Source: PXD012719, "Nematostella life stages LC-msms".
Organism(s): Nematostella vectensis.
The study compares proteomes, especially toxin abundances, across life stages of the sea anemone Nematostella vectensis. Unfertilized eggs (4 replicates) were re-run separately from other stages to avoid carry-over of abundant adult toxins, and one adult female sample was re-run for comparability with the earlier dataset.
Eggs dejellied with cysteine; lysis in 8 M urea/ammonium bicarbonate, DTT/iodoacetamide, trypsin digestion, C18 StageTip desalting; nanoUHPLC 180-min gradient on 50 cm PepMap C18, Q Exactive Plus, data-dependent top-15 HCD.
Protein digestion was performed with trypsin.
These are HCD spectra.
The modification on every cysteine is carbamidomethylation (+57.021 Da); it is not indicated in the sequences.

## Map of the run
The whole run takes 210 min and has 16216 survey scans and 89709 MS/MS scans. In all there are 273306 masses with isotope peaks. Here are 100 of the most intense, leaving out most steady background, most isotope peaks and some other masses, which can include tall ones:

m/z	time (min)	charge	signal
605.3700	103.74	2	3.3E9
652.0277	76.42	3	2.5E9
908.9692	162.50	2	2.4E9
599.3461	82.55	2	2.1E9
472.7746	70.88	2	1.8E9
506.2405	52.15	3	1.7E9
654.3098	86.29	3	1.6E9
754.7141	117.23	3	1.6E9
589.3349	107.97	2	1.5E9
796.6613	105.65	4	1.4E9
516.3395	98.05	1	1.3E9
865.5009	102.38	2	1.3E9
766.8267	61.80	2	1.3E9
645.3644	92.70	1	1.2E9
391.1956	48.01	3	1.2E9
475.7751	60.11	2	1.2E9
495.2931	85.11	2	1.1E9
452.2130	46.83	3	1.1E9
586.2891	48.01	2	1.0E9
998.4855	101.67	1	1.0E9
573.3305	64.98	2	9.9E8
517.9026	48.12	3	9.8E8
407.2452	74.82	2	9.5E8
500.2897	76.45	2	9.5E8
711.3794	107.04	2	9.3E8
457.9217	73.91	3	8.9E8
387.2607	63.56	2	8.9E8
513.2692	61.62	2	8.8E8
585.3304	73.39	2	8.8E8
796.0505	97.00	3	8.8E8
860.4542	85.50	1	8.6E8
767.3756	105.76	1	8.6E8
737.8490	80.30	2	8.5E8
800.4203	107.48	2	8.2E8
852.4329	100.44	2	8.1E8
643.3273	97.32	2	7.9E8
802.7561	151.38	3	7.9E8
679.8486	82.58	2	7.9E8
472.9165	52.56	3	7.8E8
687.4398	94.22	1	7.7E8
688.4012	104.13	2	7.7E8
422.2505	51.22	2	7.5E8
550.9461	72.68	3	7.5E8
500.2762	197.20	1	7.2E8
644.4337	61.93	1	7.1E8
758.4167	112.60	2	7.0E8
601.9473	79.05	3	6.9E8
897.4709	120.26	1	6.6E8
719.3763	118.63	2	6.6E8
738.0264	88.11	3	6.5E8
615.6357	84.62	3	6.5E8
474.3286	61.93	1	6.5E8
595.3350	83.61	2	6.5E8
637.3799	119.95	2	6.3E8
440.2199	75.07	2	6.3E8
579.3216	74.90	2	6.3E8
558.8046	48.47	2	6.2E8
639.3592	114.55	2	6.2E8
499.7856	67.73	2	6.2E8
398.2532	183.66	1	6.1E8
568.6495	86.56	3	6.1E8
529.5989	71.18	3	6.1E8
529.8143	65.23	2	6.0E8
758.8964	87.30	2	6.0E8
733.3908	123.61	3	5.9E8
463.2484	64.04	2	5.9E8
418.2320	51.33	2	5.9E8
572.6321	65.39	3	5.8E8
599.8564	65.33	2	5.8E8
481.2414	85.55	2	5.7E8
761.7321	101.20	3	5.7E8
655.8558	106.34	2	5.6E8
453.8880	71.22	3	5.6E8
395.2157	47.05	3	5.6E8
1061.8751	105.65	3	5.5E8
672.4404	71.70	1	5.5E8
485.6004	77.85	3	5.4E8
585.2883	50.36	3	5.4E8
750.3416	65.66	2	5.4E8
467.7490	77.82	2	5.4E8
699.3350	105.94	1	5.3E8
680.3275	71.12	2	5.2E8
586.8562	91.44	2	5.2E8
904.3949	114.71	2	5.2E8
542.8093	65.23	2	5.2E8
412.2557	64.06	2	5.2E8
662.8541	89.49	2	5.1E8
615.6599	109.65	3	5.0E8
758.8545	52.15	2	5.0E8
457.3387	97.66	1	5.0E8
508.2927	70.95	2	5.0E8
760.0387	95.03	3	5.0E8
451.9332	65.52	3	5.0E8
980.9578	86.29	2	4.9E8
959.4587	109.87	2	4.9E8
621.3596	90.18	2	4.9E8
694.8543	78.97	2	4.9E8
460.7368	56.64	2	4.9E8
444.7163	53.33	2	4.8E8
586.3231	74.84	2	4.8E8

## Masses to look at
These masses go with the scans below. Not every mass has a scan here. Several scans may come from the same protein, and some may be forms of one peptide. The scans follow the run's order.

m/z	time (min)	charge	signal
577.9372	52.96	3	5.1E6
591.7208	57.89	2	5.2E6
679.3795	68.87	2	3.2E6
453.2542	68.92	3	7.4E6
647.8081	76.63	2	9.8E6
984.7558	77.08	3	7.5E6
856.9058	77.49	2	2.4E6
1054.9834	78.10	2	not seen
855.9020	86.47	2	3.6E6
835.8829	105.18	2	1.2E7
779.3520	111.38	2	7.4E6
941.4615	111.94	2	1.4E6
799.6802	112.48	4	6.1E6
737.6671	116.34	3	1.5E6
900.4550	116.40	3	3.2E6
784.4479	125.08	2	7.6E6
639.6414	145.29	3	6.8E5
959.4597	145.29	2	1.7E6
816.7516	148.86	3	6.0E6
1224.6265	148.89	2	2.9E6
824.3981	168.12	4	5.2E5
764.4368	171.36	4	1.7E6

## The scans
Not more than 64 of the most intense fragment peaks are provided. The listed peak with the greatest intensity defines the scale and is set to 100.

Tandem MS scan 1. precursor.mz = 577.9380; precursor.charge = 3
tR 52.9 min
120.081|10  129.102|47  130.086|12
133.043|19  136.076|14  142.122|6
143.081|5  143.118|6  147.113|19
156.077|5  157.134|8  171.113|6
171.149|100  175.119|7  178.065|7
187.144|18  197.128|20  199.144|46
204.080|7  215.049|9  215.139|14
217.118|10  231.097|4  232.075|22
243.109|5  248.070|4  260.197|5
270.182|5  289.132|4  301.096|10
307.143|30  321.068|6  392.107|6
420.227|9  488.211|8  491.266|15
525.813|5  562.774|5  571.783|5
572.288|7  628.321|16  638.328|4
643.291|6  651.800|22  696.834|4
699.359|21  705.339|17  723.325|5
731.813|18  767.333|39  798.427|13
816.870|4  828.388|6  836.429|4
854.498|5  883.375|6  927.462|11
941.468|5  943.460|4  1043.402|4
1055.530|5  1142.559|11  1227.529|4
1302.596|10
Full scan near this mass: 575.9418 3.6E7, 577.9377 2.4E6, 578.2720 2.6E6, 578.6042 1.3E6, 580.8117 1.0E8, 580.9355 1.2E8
Peak assignments: y1-H2O = 129.10, y1-NH3 = 130.09, imm. C(cam) = 133.04, int(VA-CO) = 143.12, y1 = 147.11, int(VA) = 171.11, a2 = 171.15, b2 = 199.14, int(AC-CO) = 204.08, int(AC) = 232.08, int(CS) = 248.07, b3 = 270.18, y2-H2O = 289.13, y2 = 307.14, int(CC) = 321.07, int(ACC) = 392.11, y3 = 420.23, y12+++ = 488.21, y4 = 491.27, y10-H2O++ = 562.77, y10++ = 571.78, y10++ iso1 = 572.29, y5 = 628.32, y11-NH3++ = 643.29, y11++ = 651.80, y6 = 699.36, y12++ = 731.81, y13++ = 767.33, y7 = 798.43, y14++ = 816.87, y8 = 927.46, y9 = 1055.53, y10 = 1142.56, y11 = 1302.60
Possible peptides: {"VVACCSQEVAHAICK": "99%"}
From: Inositol-1-monophosphatase (NEMVEDRAFT_v1g166138, A7S400)

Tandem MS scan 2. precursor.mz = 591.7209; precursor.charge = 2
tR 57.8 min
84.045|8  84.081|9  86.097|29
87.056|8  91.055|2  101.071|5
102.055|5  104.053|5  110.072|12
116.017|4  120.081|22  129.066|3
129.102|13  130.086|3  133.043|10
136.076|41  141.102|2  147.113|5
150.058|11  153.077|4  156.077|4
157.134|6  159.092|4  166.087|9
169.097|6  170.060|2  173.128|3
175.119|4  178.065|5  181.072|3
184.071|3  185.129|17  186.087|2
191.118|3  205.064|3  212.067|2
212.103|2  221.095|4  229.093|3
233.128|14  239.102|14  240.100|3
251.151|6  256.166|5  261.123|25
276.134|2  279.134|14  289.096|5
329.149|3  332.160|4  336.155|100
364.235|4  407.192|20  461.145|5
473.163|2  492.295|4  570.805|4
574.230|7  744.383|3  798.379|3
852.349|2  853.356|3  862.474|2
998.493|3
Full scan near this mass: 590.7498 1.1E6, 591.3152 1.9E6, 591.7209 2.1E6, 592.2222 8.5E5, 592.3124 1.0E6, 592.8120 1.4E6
Peak assignments: no assignments
Possible peptides: no confident match

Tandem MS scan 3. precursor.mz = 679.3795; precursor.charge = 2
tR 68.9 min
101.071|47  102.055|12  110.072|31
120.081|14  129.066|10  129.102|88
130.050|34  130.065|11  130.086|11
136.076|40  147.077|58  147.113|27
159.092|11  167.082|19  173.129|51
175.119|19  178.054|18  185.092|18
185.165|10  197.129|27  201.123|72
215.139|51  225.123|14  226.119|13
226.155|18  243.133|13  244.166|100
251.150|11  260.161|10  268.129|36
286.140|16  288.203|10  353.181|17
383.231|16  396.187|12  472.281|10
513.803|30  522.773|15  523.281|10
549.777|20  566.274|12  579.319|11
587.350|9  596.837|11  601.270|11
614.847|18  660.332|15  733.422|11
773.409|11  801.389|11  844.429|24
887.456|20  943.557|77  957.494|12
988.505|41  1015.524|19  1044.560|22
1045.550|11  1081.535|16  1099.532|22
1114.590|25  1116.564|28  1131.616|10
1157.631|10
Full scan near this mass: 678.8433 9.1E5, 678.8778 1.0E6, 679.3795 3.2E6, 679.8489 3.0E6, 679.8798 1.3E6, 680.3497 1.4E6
Peak assignments: imm. H = 110.07, y1-H2O = 129.10, y1-NH3 = 130.09, imm. Y = 136.08, y1 = 147.11, a2 = 173.13, b2 = 201.12, y2-H2O = 226.16, y2 = 244.17, b4-H2O = 383.23, y10++ = 522.77, y11++ = 579.32, y8 = 844.43, b10 = 1015.52, b11 = 1114.59, y11 = 1157.63
Possible peptides: {"SLLSLGHSGYVPK": "99%"}
From: beta-N-acetylhexosaminidase (NEMVEDRAFT_v1g201552, A7RSQ4)

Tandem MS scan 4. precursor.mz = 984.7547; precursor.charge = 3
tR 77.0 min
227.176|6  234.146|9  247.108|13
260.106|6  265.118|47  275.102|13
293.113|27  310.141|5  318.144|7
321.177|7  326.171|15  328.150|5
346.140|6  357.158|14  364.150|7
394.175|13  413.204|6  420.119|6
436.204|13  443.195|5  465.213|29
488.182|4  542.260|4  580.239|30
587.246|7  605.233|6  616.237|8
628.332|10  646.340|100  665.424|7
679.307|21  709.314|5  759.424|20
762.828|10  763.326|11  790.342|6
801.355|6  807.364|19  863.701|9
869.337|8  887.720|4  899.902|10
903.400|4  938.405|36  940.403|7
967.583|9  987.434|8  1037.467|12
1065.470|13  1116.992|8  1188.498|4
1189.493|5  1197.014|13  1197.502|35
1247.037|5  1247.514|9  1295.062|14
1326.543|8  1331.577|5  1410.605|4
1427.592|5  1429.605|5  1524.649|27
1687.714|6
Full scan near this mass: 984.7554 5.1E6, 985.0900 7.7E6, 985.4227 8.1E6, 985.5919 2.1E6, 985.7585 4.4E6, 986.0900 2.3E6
Peak assignments: y2 = 234.15, int(VC) = 260.11, a2 = 265.12, b2-H2O = 275.10, b2 = 293.11, int(PTE-H2O) = 310.14, int(PTE) = 328.15, b3-H2O = 346.14, int(PVC) = 357.16, b3 = 364.15, y3 = 394.18, int(CGSD) = 420.12, b4-H2O = 443.20, y4 = 465.21, int(PTEC) = 488.18, b5-H2O = 542.26, y5 = 580.24, int(PTECV) = 587.25, int(PVCGSD) = 616.24, y6 = 679.31, y13++ = 762.83, b14++ = 763.33, y7-NH3 = 790.34, y7 = 807.36, y23+++ = 863.70, y8 = 938.41, y17++ = 987.43, y9 = 1037.47, y20++ = 1116.99, y21-NH3++ = 1188.50, y21++ = 1197.01, y10 = 1197.50, y23++ = 1295.06, y11 = 1326.54, b13-H2O = 1410.61, y12 = 1427.59, y13 = 1524.65, y14 = 1687.71
Possible peptides: {"EYAPVCGSDGKTYPTECVMQVDACSK": "99%"}
From: Kazal-like domain-containing protein (NEMVEDRAFT_v1g9249, A7TB37)

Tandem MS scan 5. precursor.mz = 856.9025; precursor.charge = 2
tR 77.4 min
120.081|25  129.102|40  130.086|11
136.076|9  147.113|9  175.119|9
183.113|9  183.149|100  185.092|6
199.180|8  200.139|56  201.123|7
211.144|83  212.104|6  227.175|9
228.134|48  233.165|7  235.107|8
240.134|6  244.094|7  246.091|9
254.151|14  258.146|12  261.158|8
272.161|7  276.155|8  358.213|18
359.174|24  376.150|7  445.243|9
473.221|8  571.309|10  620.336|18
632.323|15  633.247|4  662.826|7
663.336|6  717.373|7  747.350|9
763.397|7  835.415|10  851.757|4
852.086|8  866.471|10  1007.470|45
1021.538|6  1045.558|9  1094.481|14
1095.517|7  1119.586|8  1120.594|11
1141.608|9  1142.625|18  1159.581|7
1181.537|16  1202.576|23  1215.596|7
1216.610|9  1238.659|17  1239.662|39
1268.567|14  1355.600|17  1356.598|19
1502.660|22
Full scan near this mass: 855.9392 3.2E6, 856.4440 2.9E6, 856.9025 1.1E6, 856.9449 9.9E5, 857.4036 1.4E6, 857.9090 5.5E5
Peak assignments: imm. F = 120.08, y1-H2O = 129.10, y1-NH3 = 130.09, imm. Y = 136.08, y1 = 147.11, a2 = 183.15, int(SP) = 185.09, b2 = 211.14, int(LF-CO) = 233.17, int(FS) = 235.11, int(DQ) = 244.09, y2-H2O = 258.15, int(LF) = 261.16, y2 = 276.16, b3 = 358.21, int(PYD) = 376.15, b4 = 445.24, y5 = 632.32, int(PYDQE) = 633.25, y6 = 747.35, y8 = 1007.47, y10 = 1181.54, y11 = 1268.57, y12 = 1355.60, y12 iso1 = 1356.60, y13 = 1502.66
Possible peptides: {"PLFSSSSPYDQEVEK": "99%"}
From: Signal transducing adapter molecule 1 (NEMVEDRAFT_v1g239962, A7RQF8)

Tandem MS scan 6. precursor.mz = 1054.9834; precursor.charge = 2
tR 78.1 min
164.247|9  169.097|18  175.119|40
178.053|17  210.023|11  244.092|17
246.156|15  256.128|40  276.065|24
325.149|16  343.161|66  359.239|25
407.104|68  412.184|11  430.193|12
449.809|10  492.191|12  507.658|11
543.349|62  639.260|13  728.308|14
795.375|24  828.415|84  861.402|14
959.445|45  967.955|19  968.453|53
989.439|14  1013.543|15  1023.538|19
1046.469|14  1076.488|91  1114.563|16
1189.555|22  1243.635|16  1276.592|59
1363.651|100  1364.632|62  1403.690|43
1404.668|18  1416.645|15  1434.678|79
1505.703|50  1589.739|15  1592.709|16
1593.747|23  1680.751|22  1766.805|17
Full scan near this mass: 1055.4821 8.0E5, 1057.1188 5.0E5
Peak assignments: int(PA) = 169.10, y1 = 175.12, y2 = 246.16, int(SPA) = 256.13, b4-H2O = 325.15, b4 = 343.16, y3 = 359.24, b5-H2O = 412.18, b5 = 430.19, b9-H2O = 728.31, y7 = 861.40, y19-NH3++ = 959.45, y19++ = 967.96, y8 = 989.44, p-NH3++ = 1046.47, y9 = 1076.49, y10 = 1189.56, y11 = 1276.59, y12 = 1363.65, y13-H2O = 1416.65, y13 = 1434.68, y14 = 1505.70, y15 = 1592.71, y17 = 1766.81
Possible peptides: {"SSPASSSAASSLSQEEEDLAR": "99%"}
From: Signal transducing adapter molecule 1 (NEMVEDRAFT_v1g239962, A7RQF8)

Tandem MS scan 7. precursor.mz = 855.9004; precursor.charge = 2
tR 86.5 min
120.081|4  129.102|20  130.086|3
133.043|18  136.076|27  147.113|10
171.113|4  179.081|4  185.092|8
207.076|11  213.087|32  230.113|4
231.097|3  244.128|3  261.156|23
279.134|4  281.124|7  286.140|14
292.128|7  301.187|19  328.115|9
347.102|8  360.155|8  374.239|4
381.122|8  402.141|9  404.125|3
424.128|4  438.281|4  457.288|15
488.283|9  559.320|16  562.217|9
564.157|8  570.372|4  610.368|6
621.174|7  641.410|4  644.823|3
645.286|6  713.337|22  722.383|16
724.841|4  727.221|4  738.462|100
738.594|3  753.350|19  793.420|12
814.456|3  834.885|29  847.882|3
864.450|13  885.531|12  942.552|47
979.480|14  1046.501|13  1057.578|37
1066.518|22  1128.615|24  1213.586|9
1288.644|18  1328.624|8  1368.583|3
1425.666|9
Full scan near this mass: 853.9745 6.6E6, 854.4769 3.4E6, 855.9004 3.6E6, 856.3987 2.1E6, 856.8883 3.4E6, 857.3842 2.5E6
Peak assignments: imm. F = 120.08, y1-H2O = 129.10, y1-NH3 = 130.09, imm. Y = 136.08, y1 = 147.11, b2 = 171.11, y2-NH3 = 244.13, y2 = 261.16, b3 = 286.14, int(DPD) = 328.12, int(PDF) = 360.16, y3 = 374.24, y4 = 488.28, y5 = 559.32, int(PDFSD) = 562.22, b6 = 645.29, y13++ = 713.34, y6 = 722.38, y7 = 793.42, y8 = 864.45, y9 = 979.48, y10 = 1066.52, y11 = 1213.59, y12 = 1328.62, y13 = 1425.67
Possible peptides: {"LGDPDFSDAAYANINK": "99%"}
From: Gamma-glutamyltransferase (NEMVEDRAFT_v1g112072, A7SBB1)

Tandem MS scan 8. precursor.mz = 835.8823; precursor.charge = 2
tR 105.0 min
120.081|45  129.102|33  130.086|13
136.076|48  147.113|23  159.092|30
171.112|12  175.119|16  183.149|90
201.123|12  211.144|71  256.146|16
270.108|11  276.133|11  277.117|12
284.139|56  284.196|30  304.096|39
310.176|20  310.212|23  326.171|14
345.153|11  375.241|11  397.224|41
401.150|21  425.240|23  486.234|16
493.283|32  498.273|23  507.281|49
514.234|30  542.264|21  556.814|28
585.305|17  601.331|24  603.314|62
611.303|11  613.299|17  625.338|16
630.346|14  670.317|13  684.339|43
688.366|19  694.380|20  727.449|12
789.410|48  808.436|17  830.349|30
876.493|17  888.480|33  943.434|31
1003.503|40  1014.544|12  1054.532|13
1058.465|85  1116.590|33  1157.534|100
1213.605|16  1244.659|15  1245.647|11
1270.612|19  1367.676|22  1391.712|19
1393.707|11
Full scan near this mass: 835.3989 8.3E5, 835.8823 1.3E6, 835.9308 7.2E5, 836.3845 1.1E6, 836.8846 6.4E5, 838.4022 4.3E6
Peak assignments: y1-H2O = 129.10, y1-NH3 = 130.09, imm. Y = 136.08, y1 = 147.11, int(GDP) = 270.11, b3 = 304.10, y2 = 310.18, int(PIV) = 310.21, int(DPI) = 326.17, b4 = 401.15, int(DPIV) = 425.24, a5 = 486.23, b5 = 514.23, y4 = 542.26, a6 = 585.31, b6 = 613.30, y5 = 670.32, y11++ = 684.34, y6 = 830.35, y7 = 943.43, y8 = 1058.47, y9 = 1157.53, y10 = 1270.61, y11 = 1367.68
Possible peptides: {"MGDPIVDLCQTMYK": "99%"}
From: beta-N-acetylhexosaminidase (NEMVEDRAFT_v1g201552, A7RSQ4)

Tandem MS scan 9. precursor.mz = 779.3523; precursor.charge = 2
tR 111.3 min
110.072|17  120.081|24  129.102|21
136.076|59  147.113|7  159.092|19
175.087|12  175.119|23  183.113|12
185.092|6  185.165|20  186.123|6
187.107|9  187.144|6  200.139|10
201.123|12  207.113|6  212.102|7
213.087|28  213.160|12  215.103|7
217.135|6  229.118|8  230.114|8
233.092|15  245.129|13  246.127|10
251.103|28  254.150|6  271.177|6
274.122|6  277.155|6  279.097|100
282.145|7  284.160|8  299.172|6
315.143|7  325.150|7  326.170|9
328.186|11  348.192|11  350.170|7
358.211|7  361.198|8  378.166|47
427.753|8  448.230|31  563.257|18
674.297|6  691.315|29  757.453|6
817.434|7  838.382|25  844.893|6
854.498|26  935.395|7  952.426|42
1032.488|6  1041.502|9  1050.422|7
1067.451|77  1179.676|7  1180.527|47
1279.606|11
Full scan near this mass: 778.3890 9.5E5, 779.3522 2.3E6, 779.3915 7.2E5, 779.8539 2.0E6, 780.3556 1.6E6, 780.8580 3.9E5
Peak assignments: imm. F = 120.08, imm. Y = 136.08, imm. W = 159.09, y1 = 175.12, int(VL-CO) = 185.17, int(DV-CO) = 187.11, int(LD-CO) = 201.12, int(VL) = 213.16, int(DV) = 215.10, int(LD) = 229.12, a2 = 251.10, b2 = 279.10, int(DVL) = 328.19, a3 = 350.17, y2 = 361.20, b3 = 378.17, y3 = 448.23, y4 = 563.26, y5 = 691.32, y6 = 838.38, y7-NH3 = 935.40, y7 = 952.43, y8-NH3 = 1050.42, y8 = 1067.45, y9 = 1180.53, y10 = 1279.61
Possible peptides: {"YDVLDNFQDSWR": "99%"}
From: beta-N-acetylhexosaminidase (NEMVEDRAFT_v1g201552, A7RSQ4)

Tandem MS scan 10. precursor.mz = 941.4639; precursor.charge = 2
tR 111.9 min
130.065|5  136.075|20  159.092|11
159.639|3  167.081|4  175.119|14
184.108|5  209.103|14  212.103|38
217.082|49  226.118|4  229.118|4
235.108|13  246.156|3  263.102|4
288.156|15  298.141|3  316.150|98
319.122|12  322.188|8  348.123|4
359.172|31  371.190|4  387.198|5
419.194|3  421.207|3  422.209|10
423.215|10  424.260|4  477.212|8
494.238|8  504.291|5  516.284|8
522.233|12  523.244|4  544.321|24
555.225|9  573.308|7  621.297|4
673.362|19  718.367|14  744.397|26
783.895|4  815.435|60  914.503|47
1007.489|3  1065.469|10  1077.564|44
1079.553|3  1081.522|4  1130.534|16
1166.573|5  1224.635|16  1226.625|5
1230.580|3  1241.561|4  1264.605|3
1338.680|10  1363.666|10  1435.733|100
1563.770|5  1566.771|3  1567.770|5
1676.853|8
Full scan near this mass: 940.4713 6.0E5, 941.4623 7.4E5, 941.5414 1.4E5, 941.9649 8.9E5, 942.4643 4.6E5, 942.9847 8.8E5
Peak assignments: imm. Y = 136.08, y1 = 175.12, int(PN-CO) = 184.11, int(PN) = 212.10, b2 = 217.08, y2 = 246.16, a3 = 288.16, b3-H2O = 298.14, b3 = 316.15, int(PNF) = 359.17, int(VAAE) = 371.19, int(PNFY) = 522.23, y5 = 544.32, y6 = 673.36, y13++ = 718.37, y7 = 744.40, y14++ = 783.90, y8 = 815.44, y9 = 914.50, y10 = 1077.56, y11 = 1224.64, y12 = 1338.68, y13 = 1435.73, y14 = 1566.77, y14 iso1 = 1567.77
Possible peptides: {"TDVMPNFYVAAEGLQAR": "99%"}
From: beta-N-acetylhexosaminidase (NEMVEDRAFT_v1g201552, A7RSQ4)

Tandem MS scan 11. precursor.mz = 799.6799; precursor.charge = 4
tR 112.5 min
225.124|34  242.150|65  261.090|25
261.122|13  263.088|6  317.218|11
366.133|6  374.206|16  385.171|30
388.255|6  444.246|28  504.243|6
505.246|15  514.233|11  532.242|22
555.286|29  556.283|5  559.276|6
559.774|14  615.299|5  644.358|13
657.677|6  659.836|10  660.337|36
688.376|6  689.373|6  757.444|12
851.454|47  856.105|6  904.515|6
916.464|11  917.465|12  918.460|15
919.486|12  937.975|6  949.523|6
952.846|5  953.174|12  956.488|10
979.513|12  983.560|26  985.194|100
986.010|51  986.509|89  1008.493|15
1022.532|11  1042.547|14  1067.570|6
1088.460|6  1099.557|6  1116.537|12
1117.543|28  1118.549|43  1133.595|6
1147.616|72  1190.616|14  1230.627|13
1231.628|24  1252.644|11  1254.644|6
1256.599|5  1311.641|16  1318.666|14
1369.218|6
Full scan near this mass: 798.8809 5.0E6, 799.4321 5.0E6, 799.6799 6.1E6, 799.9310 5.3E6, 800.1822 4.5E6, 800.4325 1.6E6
Peak assignments: b2-NH3 = 225.12, b2 = 242.15, y3 = 317.22, int(PTAD) = 385.17, y4 = 388.26, int(PTADF) = 532.24, y18+++ = 657.68, int(PTADFK) = 660.34, y6 = 688.38, y6 iso1 = 689.37, y15++ = 851.45, y26+++ = 952.85, y26+++ iso1 = 953.17, y27+++ = 985.19, y18++ = 986.01, y18++ iso1 = 986.51, y19++ = 1042.55, y21++ = 1147.62, y25-H2O++ = 1369.22
Possible peptides: {"IQPTADFKPLLPGDSRPVLFNAENWAVAK via the M+1 peak": "90%"}
From: beta-N-acetylhexosaminidase (NEMVEDRAFT_v1g201552, A7RSQ4)

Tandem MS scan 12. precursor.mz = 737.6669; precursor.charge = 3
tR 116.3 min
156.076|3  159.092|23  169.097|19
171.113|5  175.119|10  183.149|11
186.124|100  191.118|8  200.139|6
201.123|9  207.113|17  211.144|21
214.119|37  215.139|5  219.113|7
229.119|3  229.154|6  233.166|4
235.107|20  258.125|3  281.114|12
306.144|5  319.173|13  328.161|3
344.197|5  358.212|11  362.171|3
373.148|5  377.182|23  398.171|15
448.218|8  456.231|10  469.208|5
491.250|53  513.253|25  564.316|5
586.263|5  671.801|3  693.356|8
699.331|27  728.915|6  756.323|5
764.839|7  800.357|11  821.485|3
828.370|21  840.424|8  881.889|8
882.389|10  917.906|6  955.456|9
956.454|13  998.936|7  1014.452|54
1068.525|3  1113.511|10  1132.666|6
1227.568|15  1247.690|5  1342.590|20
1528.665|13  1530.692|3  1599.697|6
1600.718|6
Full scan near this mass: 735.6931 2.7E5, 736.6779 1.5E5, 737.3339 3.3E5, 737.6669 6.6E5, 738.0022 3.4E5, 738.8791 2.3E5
Peak assignments: imm. W = 159.09, y1 = 175.12, a2 = 186.12, int(YA-CO) = 207.11, b2 = 214.12, int(YA) = 235.11, int(AW) = 258.13, int(AYA) = 306.14, y3 = 319.17, int(AWD) = 373.15, b3 = 377.18, int(YAY) = 398.17, b4 = 448.22, y4 = 456.23, int(YAYA) = 469.21, y5 = 513.25, y11++ = 671.80, y6 = 699.33, y12-NH3++ = 756.32, y12++ = 764.84, y13++ = 800.36, y7 = 828.37, y14++ = 881.89, y14++ iso1 = 882.39, y16++ = 998.94, y8 = 1014.45, y9 = 1113.51, y10 = 1227.57, y11 = 1342.59, y12 = 1528.67, y13 = 1599.70
Possible peptides: {"NVYAYAWDNVWEWGHGSR via the M+1 peak": "99%"}
From: beta-N-acetylhexosaminidase (NEMVEDRAFT_v1g201552, A7RSQ4)

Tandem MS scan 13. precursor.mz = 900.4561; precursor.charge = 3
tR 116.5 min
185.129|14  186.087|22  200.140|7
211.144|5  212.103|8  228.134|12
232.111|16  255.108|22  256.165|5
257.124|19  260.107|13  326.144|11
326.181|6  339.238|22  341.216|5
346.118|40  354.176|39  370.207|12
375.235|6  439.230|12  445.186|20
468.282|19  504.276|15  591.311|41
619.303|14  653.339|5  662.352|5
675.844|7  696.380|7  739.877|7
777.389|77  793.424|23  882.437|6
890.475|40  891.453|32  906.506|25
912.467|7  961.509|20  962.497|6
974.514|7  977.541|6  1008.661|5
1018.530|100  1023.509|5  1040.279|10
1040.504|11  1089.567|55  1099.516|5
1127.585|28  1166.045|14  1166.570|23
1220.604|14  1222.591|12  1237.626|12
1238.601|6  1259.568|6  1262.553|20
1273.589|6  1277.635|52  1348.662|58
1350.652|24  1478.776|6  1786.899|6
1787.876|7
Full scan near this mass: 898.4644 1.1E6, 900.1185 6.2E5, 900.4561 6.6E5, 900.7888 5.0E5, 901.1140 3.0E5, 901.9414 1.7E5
Peak assignments: int(IA) = 185.13, b2 = 186.09, int(NI-CO) = 200.14, int(PL) = 211.14, int(PN) = 212.10, int(NI) = 228.13, int(CV-CO) = 232.11, int(CV) = 260.11, int(PNN) = 326.14, int(PLK) = 339.24, b3 = 346.12, y3 = 375.24, int(PNNI) = 439.23, b4 = 445.19, int(PLKE) = 468.28, y4 = 504.28, y5 = 591.31, b11++ = 619.30, b12++ = 675.84, b14++ = 739.88, y6 = 777.39, y7 = 890.48, b8 = 912.47, y8 = 961.51, y9 = 1018.53, y10 = 1089.57, y21++ = 1127.59, y11 = 1220.60, y12 = 1277.64, y13 = 1348.66, y17 = 1786.90
Possible peptides: {"GQCVPLKEPNNIAGMAGALWSETVR via the M+1 peak": "99%"}
From: beta-N-acetylhexosaminidase (NEMVEDRAFT_v1g201552, A7RSQ4)

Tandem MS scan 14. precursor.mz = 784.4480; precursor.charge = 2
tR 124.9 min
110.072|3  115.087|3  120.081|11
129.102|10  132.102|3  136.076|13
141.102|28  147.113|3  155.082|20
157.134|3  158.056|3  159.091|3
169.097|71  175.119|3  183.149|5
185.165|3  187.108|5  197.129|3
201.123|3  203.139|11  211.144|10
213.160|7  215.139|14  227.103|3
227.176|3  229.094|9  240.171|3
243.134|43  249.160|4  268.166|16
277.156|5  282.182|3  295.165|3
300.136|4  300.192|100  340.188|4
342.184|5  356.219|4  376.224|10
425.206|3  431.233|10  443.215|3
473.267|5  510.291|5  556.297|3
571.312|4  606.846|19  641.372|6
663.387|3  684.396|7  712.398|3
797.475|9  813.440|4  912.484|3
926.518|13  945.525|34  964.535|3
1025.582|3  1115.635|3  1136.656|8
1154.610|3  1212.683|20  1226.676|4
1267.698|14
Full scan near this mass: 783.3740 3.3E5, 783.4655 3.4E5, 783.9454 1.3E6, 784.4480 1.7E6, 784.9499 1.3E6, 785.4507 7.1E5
Peak assignments: y1-H2O = 129.10, y1 = 147.11, a2 = 215.14, b2 = 243.13, int(IPG) = 268.17, int(EIP) = 340.19, b3 = 356.22, y9++ = 473.27, b5 = 510.29, y12++ = 606.85, y13++ = 663.39, y9 = 945.53, y11 = 1115.64, y12 = 1212.68
Possible peptides: {"LEIPGLPELTTLGSK": "90%"}
From: beta-N-acetylhexosaminidase (NEMVEDRAFT_v1g201552, A7RSQ4)

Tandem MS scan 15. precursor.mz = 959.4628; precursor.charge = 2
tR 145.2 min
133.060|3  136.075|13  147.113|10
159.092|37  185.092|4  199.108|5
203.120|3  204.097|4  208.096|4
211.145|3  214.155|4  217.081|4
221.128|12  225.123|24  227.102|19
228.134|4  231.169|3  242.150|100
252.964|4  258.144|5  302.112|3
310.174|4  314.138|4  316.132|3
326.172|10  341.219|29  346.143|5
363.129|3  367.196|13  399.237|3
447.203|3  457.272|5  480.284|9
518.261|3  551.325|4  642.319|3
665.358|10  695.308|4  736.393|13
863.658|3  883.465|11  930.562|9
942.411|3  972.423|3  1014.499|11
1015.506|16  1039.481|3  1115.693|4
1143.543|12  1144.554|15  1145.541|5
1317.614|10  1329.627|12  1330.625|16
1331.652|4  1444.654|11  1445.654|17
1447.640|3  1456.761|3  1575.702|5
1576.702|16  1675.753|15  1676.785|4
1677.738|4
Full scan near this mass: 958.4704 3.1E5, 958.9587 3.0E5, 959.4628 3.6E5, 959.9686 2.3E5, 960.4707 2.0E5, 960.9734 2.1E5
Peak assignments: imm. Y = 136.08, y1 = 147.11, imm. W = 159.09, a2 = 214.16, b2-NH3 = 225.12, int(QV) = 228.13, b2 = 242.15, int(DW) = 302.11, y2 = 310.17, b3 = 341.22, int(VMD) = 346.14, y3 = 367.20, y4 = 480.28, y5 = 551.33, y6 = 665.36, y7 = 736.39, y8 = 883.47, y9 = 1014.50, y9 iso1 = 1015.51, y10 = 1143.54, y10 iso1 = 1144.55, y11 = 1329.63, y11 iso1 = 1330.63, y12 = 1444.65, y12 iso1 = 1445.65, y13 = 1575.70, y13 iso1 = 1576.70
Possible peptides: {"LQVMDWEMFANALGYK via the M+2 peak": "99%"}
From: beta-N-acetylhexosaminidase (NEMVEDRAFT_v1g201552, A7RSQ4)

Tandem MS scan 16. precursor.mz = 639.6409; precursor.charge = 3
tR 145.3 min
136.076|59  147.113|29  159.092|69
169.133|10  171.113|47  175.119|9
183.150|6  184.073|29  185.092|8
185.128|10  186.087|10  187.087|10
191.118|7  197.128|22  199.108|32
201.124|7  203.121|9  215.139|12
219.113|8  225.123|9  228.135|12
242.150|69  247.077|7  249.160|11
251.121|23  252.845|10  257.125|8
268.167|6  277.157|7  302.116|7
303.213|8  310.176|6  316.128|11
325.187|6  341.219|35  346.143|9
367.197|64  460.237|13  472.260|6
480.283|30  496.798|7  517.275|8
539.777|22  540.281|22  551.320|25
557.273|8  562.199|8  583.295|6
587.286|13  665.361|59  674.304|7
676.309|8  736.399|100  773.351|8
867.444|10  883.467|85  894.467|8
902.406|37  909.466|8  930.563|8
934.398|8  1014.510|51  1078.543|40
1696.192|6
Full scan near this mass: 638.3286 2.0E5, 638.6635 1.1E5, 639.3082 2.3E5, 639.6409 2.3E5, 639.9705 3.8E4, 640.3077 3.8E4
Peak assignments: imm. Y = 136.08, y1 = 147.11, imm. W = 159.09, int(LG) = 171.11, int(AL) = 185.13, int(AN) = 186.09, int(FA-CO) = 191.12, int(FA) = 219.11, b2-NH3 = 225.12, int(QV) = 228.14, b2 = 242.15, int(MD) = 247.08, int(ANA) = 257.13, int(DW) = 302.12, y2 = 310.18, int(WE) = 316.13, b3 = 341.22, int(VMD) = 346.14, y3 = 367.20, b4 = 472.26, y4 = 480.28, y5 = 551.32, int(MDWE) = 562.20, b5 = 587.29, y6 = 665.36, y7 = 736.40, y8 = 883.47, b7 = 902.41, y9 = 1014.51
Possible peptides: {"LQVMDWEMFANALGYK via the M+1 peak": "99%"}
From: beta-N-acetylhexosaminidase (NEMVEDRAFT_v1g201552, A7RSQ4)

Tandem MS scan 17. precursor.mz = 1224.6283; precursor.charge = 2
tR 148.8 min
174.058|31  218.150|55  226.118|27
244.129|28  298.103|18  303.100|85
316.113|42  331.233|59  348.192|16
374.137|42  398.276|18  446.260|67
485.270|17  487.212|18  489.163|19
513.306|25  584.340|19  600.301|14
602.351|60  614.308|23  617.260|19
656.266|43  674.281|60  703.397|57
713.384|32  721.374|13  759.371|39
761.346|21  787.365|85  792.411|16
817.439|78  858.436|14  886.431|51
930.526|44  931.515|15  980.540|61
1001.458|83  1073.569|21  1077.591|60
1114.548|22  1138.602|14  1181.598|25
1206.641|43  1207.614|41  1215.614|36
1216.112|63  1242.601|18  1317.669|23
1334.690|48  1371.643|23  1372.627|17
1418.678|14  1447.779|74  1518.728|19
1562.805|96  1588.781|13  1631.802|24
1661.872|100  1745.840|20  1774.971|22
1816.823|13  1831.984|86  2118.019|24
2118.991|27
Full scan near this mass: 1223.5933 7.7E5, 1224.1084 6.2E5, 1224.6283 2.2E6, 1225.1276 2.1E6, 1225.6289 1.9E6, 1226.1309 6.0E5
Peak assignments: b1 = 174.06, y2 = 218.15, int(DK) = 244.13, int(EAD-H2O) = 298.10, b2 = 303.10, int(EAD) = 316.11, y3 = 331.23, b3 = 374.14, int(KGIV) = 398.28, y4 = 446.26, b4 = 489.16, y6-H2O = 584.34, y6 = 602.35, b5 = 617.26, b6-H2O = 656.27, b6 = 674.28, y7 = 703.40, a7 = 759.37, b7 = 787.37, y8 = 817.44, a8 = 858.44, b8 = 886.43, y9 = 930.53, y18++ = 980.54, b9 = 1001.46, y20++ = 1073.57, y10 = 1077.59, b10 = 1114.55, y11 = 1206.64, p-H2O++ = 1215.61, p-NH3++ = 1216.11, b11 = 1242.60, y12-NH3 = 1317.67, y12 = 1334.69, b12 = 1371.64, y13 = 1447.78, b13 = 1518.73, y14 = 1562.81, b14 = 1631.80, y15 = 1661.87, b15 = 1745.84, y16 = 1774.97, y17 = 1831.98, b19 = 2118.02
Possible peptides: {"[Acetyl]-MEADKGIVDLQEFLNTGVDIAK": "90%"}
From: Inositol-1-monophosphatase (NEMVEDRAFT_v1g166138, A7S400)

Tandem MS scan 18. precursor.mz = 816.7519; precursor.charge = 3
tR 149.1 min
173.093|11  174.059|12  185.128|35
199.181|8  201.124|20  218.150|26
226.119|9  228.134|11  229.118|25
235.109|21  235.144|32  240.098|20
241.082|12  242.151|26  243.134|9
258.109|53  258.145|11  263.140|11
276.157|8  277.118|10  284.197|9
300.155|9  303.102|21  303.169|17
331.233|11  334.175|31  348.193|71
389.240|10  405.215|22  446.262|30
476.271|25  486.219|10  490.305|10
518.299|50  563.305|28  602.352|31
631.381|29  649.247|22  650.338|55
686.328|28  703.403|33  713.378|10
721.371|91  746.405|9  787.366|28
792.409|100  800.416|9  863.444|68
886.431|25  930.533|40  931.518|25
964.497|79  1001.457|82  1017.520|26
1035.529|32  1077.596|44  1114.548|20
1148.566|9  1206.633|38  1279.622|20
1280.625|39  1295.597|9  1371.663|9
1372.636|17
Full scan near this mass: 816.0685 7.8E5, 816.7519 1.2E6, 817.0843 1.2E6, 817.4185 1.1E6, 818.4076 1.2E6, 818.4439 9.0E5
Same neutral mass as scan 17, at another charge and at about the same time. The peaks in common include that scan's y2, y3, y4, y6, y7, y9, y10 and y11.
Peak assignments: b1 = 174.06, y2-NH3 = 201.12, y2 = 218.15, int(TGV) = 258.15, int(DIA) = 300.16, b2 = 303.10, y3 = 331.23, y4 = 446.26, int(DLQE) = 486.22, y6 = 602.35, b12++ = 686.33, y7 = 703.40, b7 = 787.37, y8-NH3 = 800.42, b8 = 886.43, y9 = 930.53, b9 = 1001.46, y10 = 1077.60, b10 = 1114.55, y11 = 1206.63
Possible peptides: {"[Acetyl]-MEADKGIVDLQEFLNTGVDIAK": "99%"}
From: Inositol-1-monophosphatase (NEMVEDRAFT_v1g166138, A7S400)

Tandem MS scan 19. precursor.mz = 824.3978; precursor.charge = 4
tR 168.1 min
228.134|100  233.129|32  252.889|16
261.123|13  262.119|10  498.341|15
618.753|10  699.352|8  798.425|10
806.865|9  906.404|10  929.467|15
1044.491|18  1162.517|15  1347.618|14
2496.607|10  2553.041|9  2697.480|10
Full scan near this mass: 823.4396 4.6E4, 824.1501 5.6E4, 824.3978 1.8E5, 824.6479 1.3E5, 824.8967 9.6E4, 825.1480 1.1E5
Peak assignments: b2 = 228.13, int(PY-CO) = 233.13, int(PY) = 261.12, y6 = 699.35, y7 = 798.43, y8 = 929.47, y9 = 1044.49
Possible peptides: {"INLPYFMDDETVHYVLEAVDMVATHGWK via the M+1 peak": "60%"}
From: Aminotransferase class V domain-containing protein (NEMVEDRAFT_v1g121164, A7SK32), if the peptide is right

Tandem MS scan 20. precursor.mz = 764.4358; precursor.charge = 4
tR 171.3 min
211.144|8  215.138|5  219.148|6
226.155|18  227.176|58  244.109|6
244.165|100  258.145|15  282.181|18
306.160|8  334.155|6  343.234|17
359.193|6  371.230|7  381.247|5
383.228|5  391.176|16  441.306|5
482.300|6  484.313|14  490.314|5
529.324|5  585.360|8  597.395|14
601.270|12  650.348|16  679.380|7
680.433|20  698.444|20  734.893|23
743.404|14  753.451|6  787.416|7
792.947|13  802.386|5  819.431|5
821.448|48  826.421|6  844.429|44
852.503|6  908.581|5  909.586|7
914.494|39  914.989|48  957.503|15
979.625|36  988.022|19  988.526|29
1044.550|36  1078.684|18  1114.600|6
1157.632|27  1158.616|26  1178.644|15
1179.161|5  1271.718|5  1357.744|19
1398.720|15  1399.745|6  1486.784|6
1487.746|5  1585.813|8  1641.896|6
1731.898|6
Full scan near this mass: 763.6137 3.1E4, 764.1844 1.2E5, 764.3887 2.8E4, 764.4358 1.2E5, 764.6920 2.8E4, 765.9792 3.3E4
Peak assignments: int(PL) = 211.14, int(IT) = 215.14, y2-H2O = 226.16, b2 = 227.18, int(WG) = 244.11, y2 = 244.17, int(TGV) = 258.15, int(PLA) = 282.18, int(FW-CO) = 306.16, int(FW) = 334.16, y3 = 343.23, int(TGVT) = 359.19, int(ITGV) = 371.23, int(PLAV) = 381.25, int(TPLA) = 383.23, int(FWG) = 391.18, b4 = 441.31, b6 = 597.40, y6 = 650.35, y13++ = 679.38, b7-H2O = 680.43, b7 = 698.44, y14-NH3++ = 734.89, y14++ = 743.40, y7 = 787.42, y15++ = 792.95, y16++ = 821.45, y8-H2O = 826.42, y8 = 844.43, b9 = 908.58, b9 iso1 = 909.59, y17++ = 914.49, y17++ iso1 = 914.99, y9 = 957.50, b10 = 979.63, y18++ = 988.02, y18++ iso1 = 988.53, y10 = 1044.55, b11 = 1078.68, y11 = 1157.63, y13 = 1357.74, y16 = 1641.90
Possible peptides: {"ILITGVTPLAVFWGVQSLLSLGHSGYVPK via the M+2 peak": "99%"}
From: beta-N-acetylhexosaminidase (NEMVEDRAFT_v1g201552, A7RSQ4)

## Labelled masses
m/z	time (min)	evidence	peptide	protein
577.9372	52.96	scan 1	VVACCSQEVAHAICK	Inositol-1-monophosphatase (A7S400)
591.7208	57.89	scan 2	unassigned	-
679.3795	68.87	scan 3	SLLSLGHSGYVPK	beta-N-acetylhexosaminidase (A7RSQ4)
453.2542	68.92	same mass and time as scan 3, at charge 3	SLLSLGHSGYVPK	beta-N-acetylhexosaminidase (A7RSQ4)
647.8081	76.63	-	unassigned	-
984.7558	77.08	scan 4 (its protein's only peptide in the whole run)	EYAPVCGSDGKTYPTECVMQVDACSK	Kazal-like domain-containing protein (A7TB37) (rests on one peptide)
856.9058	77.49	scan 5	PLFSSSSPYDQEVEK	Signal transducing adapter molecule 1 (A7RQF8)
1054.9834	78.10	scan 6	SSPASSSAASSLSQEEEDLAR	Signal transducing adapter molecule 1 (A7RQF8)
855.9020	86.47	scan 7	LGDPDFSDAAYANINK	Gamma-glutamyltransferase (A7SBB1)
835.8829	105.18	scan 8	MGDPIVDLCQTMYK	beta-N-acetylhexosaminidase (A7RSQ4)
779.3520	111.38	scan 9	YDVLDNFQDSWR	beta-N-acetylhexosaminidase (A7RSQ4)
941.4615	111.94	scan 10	TDVMPNFYVAAEGLQAR	beta-N-acetylhexosaminidase (A7RSQ4)
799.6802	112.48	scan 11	IQPTADFKPLLPGDSRPVLFNAENWAVAK via the M+1 peak	beta-N-acetylhexosaminidase (A7RSQ4)
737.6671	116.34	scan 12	NVYAYAWDNVWEWGHGSR via the M+1 peak	beta-N-acetylhexosaminidase (A7RSQ4)
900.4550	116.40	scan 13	GQCVPLKEPNNIAGMAGALWSETVR via the M+1 peak	beta-N-acetylhexosaminidase (A7RSQ4)
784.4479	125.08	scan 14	LEIPGLPELTTLGSK	beta-N-acetylhexosaminidase (A7RSQ4)
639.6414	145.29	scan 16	LQVMDWEMFANALGYK via the M+1 peak	beta-N-acetylhexosaminidase (A7RSQ4)
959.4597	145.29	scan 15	LQVMDWEMFANALGYK via the M+2 peak	beta-N-acetylhexosaminidase (A7RSQ4)
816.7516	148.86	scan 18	[Acetyl]-MEADKGIVDLQEFLNTGVDIAK	Inositol-1-monophosphatase (A7S400)
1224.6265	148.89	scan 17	[Acetyl]-MEADKGIVDLQEFLNTGVDIAK	Inositol-1-monophosphatase (A7S400)
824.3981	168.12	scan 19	INLPYFMDDETVHYVLEAVDMVATHGWK via the M+1 peak (uncertain)	Aminotransferase class V domain-containing protein (A7SK32), if the peptide is right
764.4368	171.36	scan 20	ILITGVTPLAVFWGVQSLLSLGHSGYVPK via the M+2 peak	beta-N-acetylhexosaminidase (A7RSQ4)

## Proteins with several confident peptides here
- Scans 1, 17 and 18: 2 peptides of Inositol-1-monophosphatase (NEMVEDRAFT_v1g166138, A7S400). These scans cover residues 1-22 and 257-271 of its 281 residues.
- Scans 3, 8, 9, 10, 11, 12, 13, 14, 15, 16 and 20: 10 peptides of beta-N-acetylhexosaminidase (NEMVEDRAFT_v1g201552, A7RSQ4). These scans cover residues 39-50, 112-157, 297-325, 380-394, 612-629, 713-751 and 789-804 of its 885 residues.
- Scans 5 and 6: 2 peptides of Signal transducing adapter molecule 1 (NEMVEDRAFT_v1g239962, A7RQF8). These scans cover residues 2-16 and 175-195 of its 566 residues.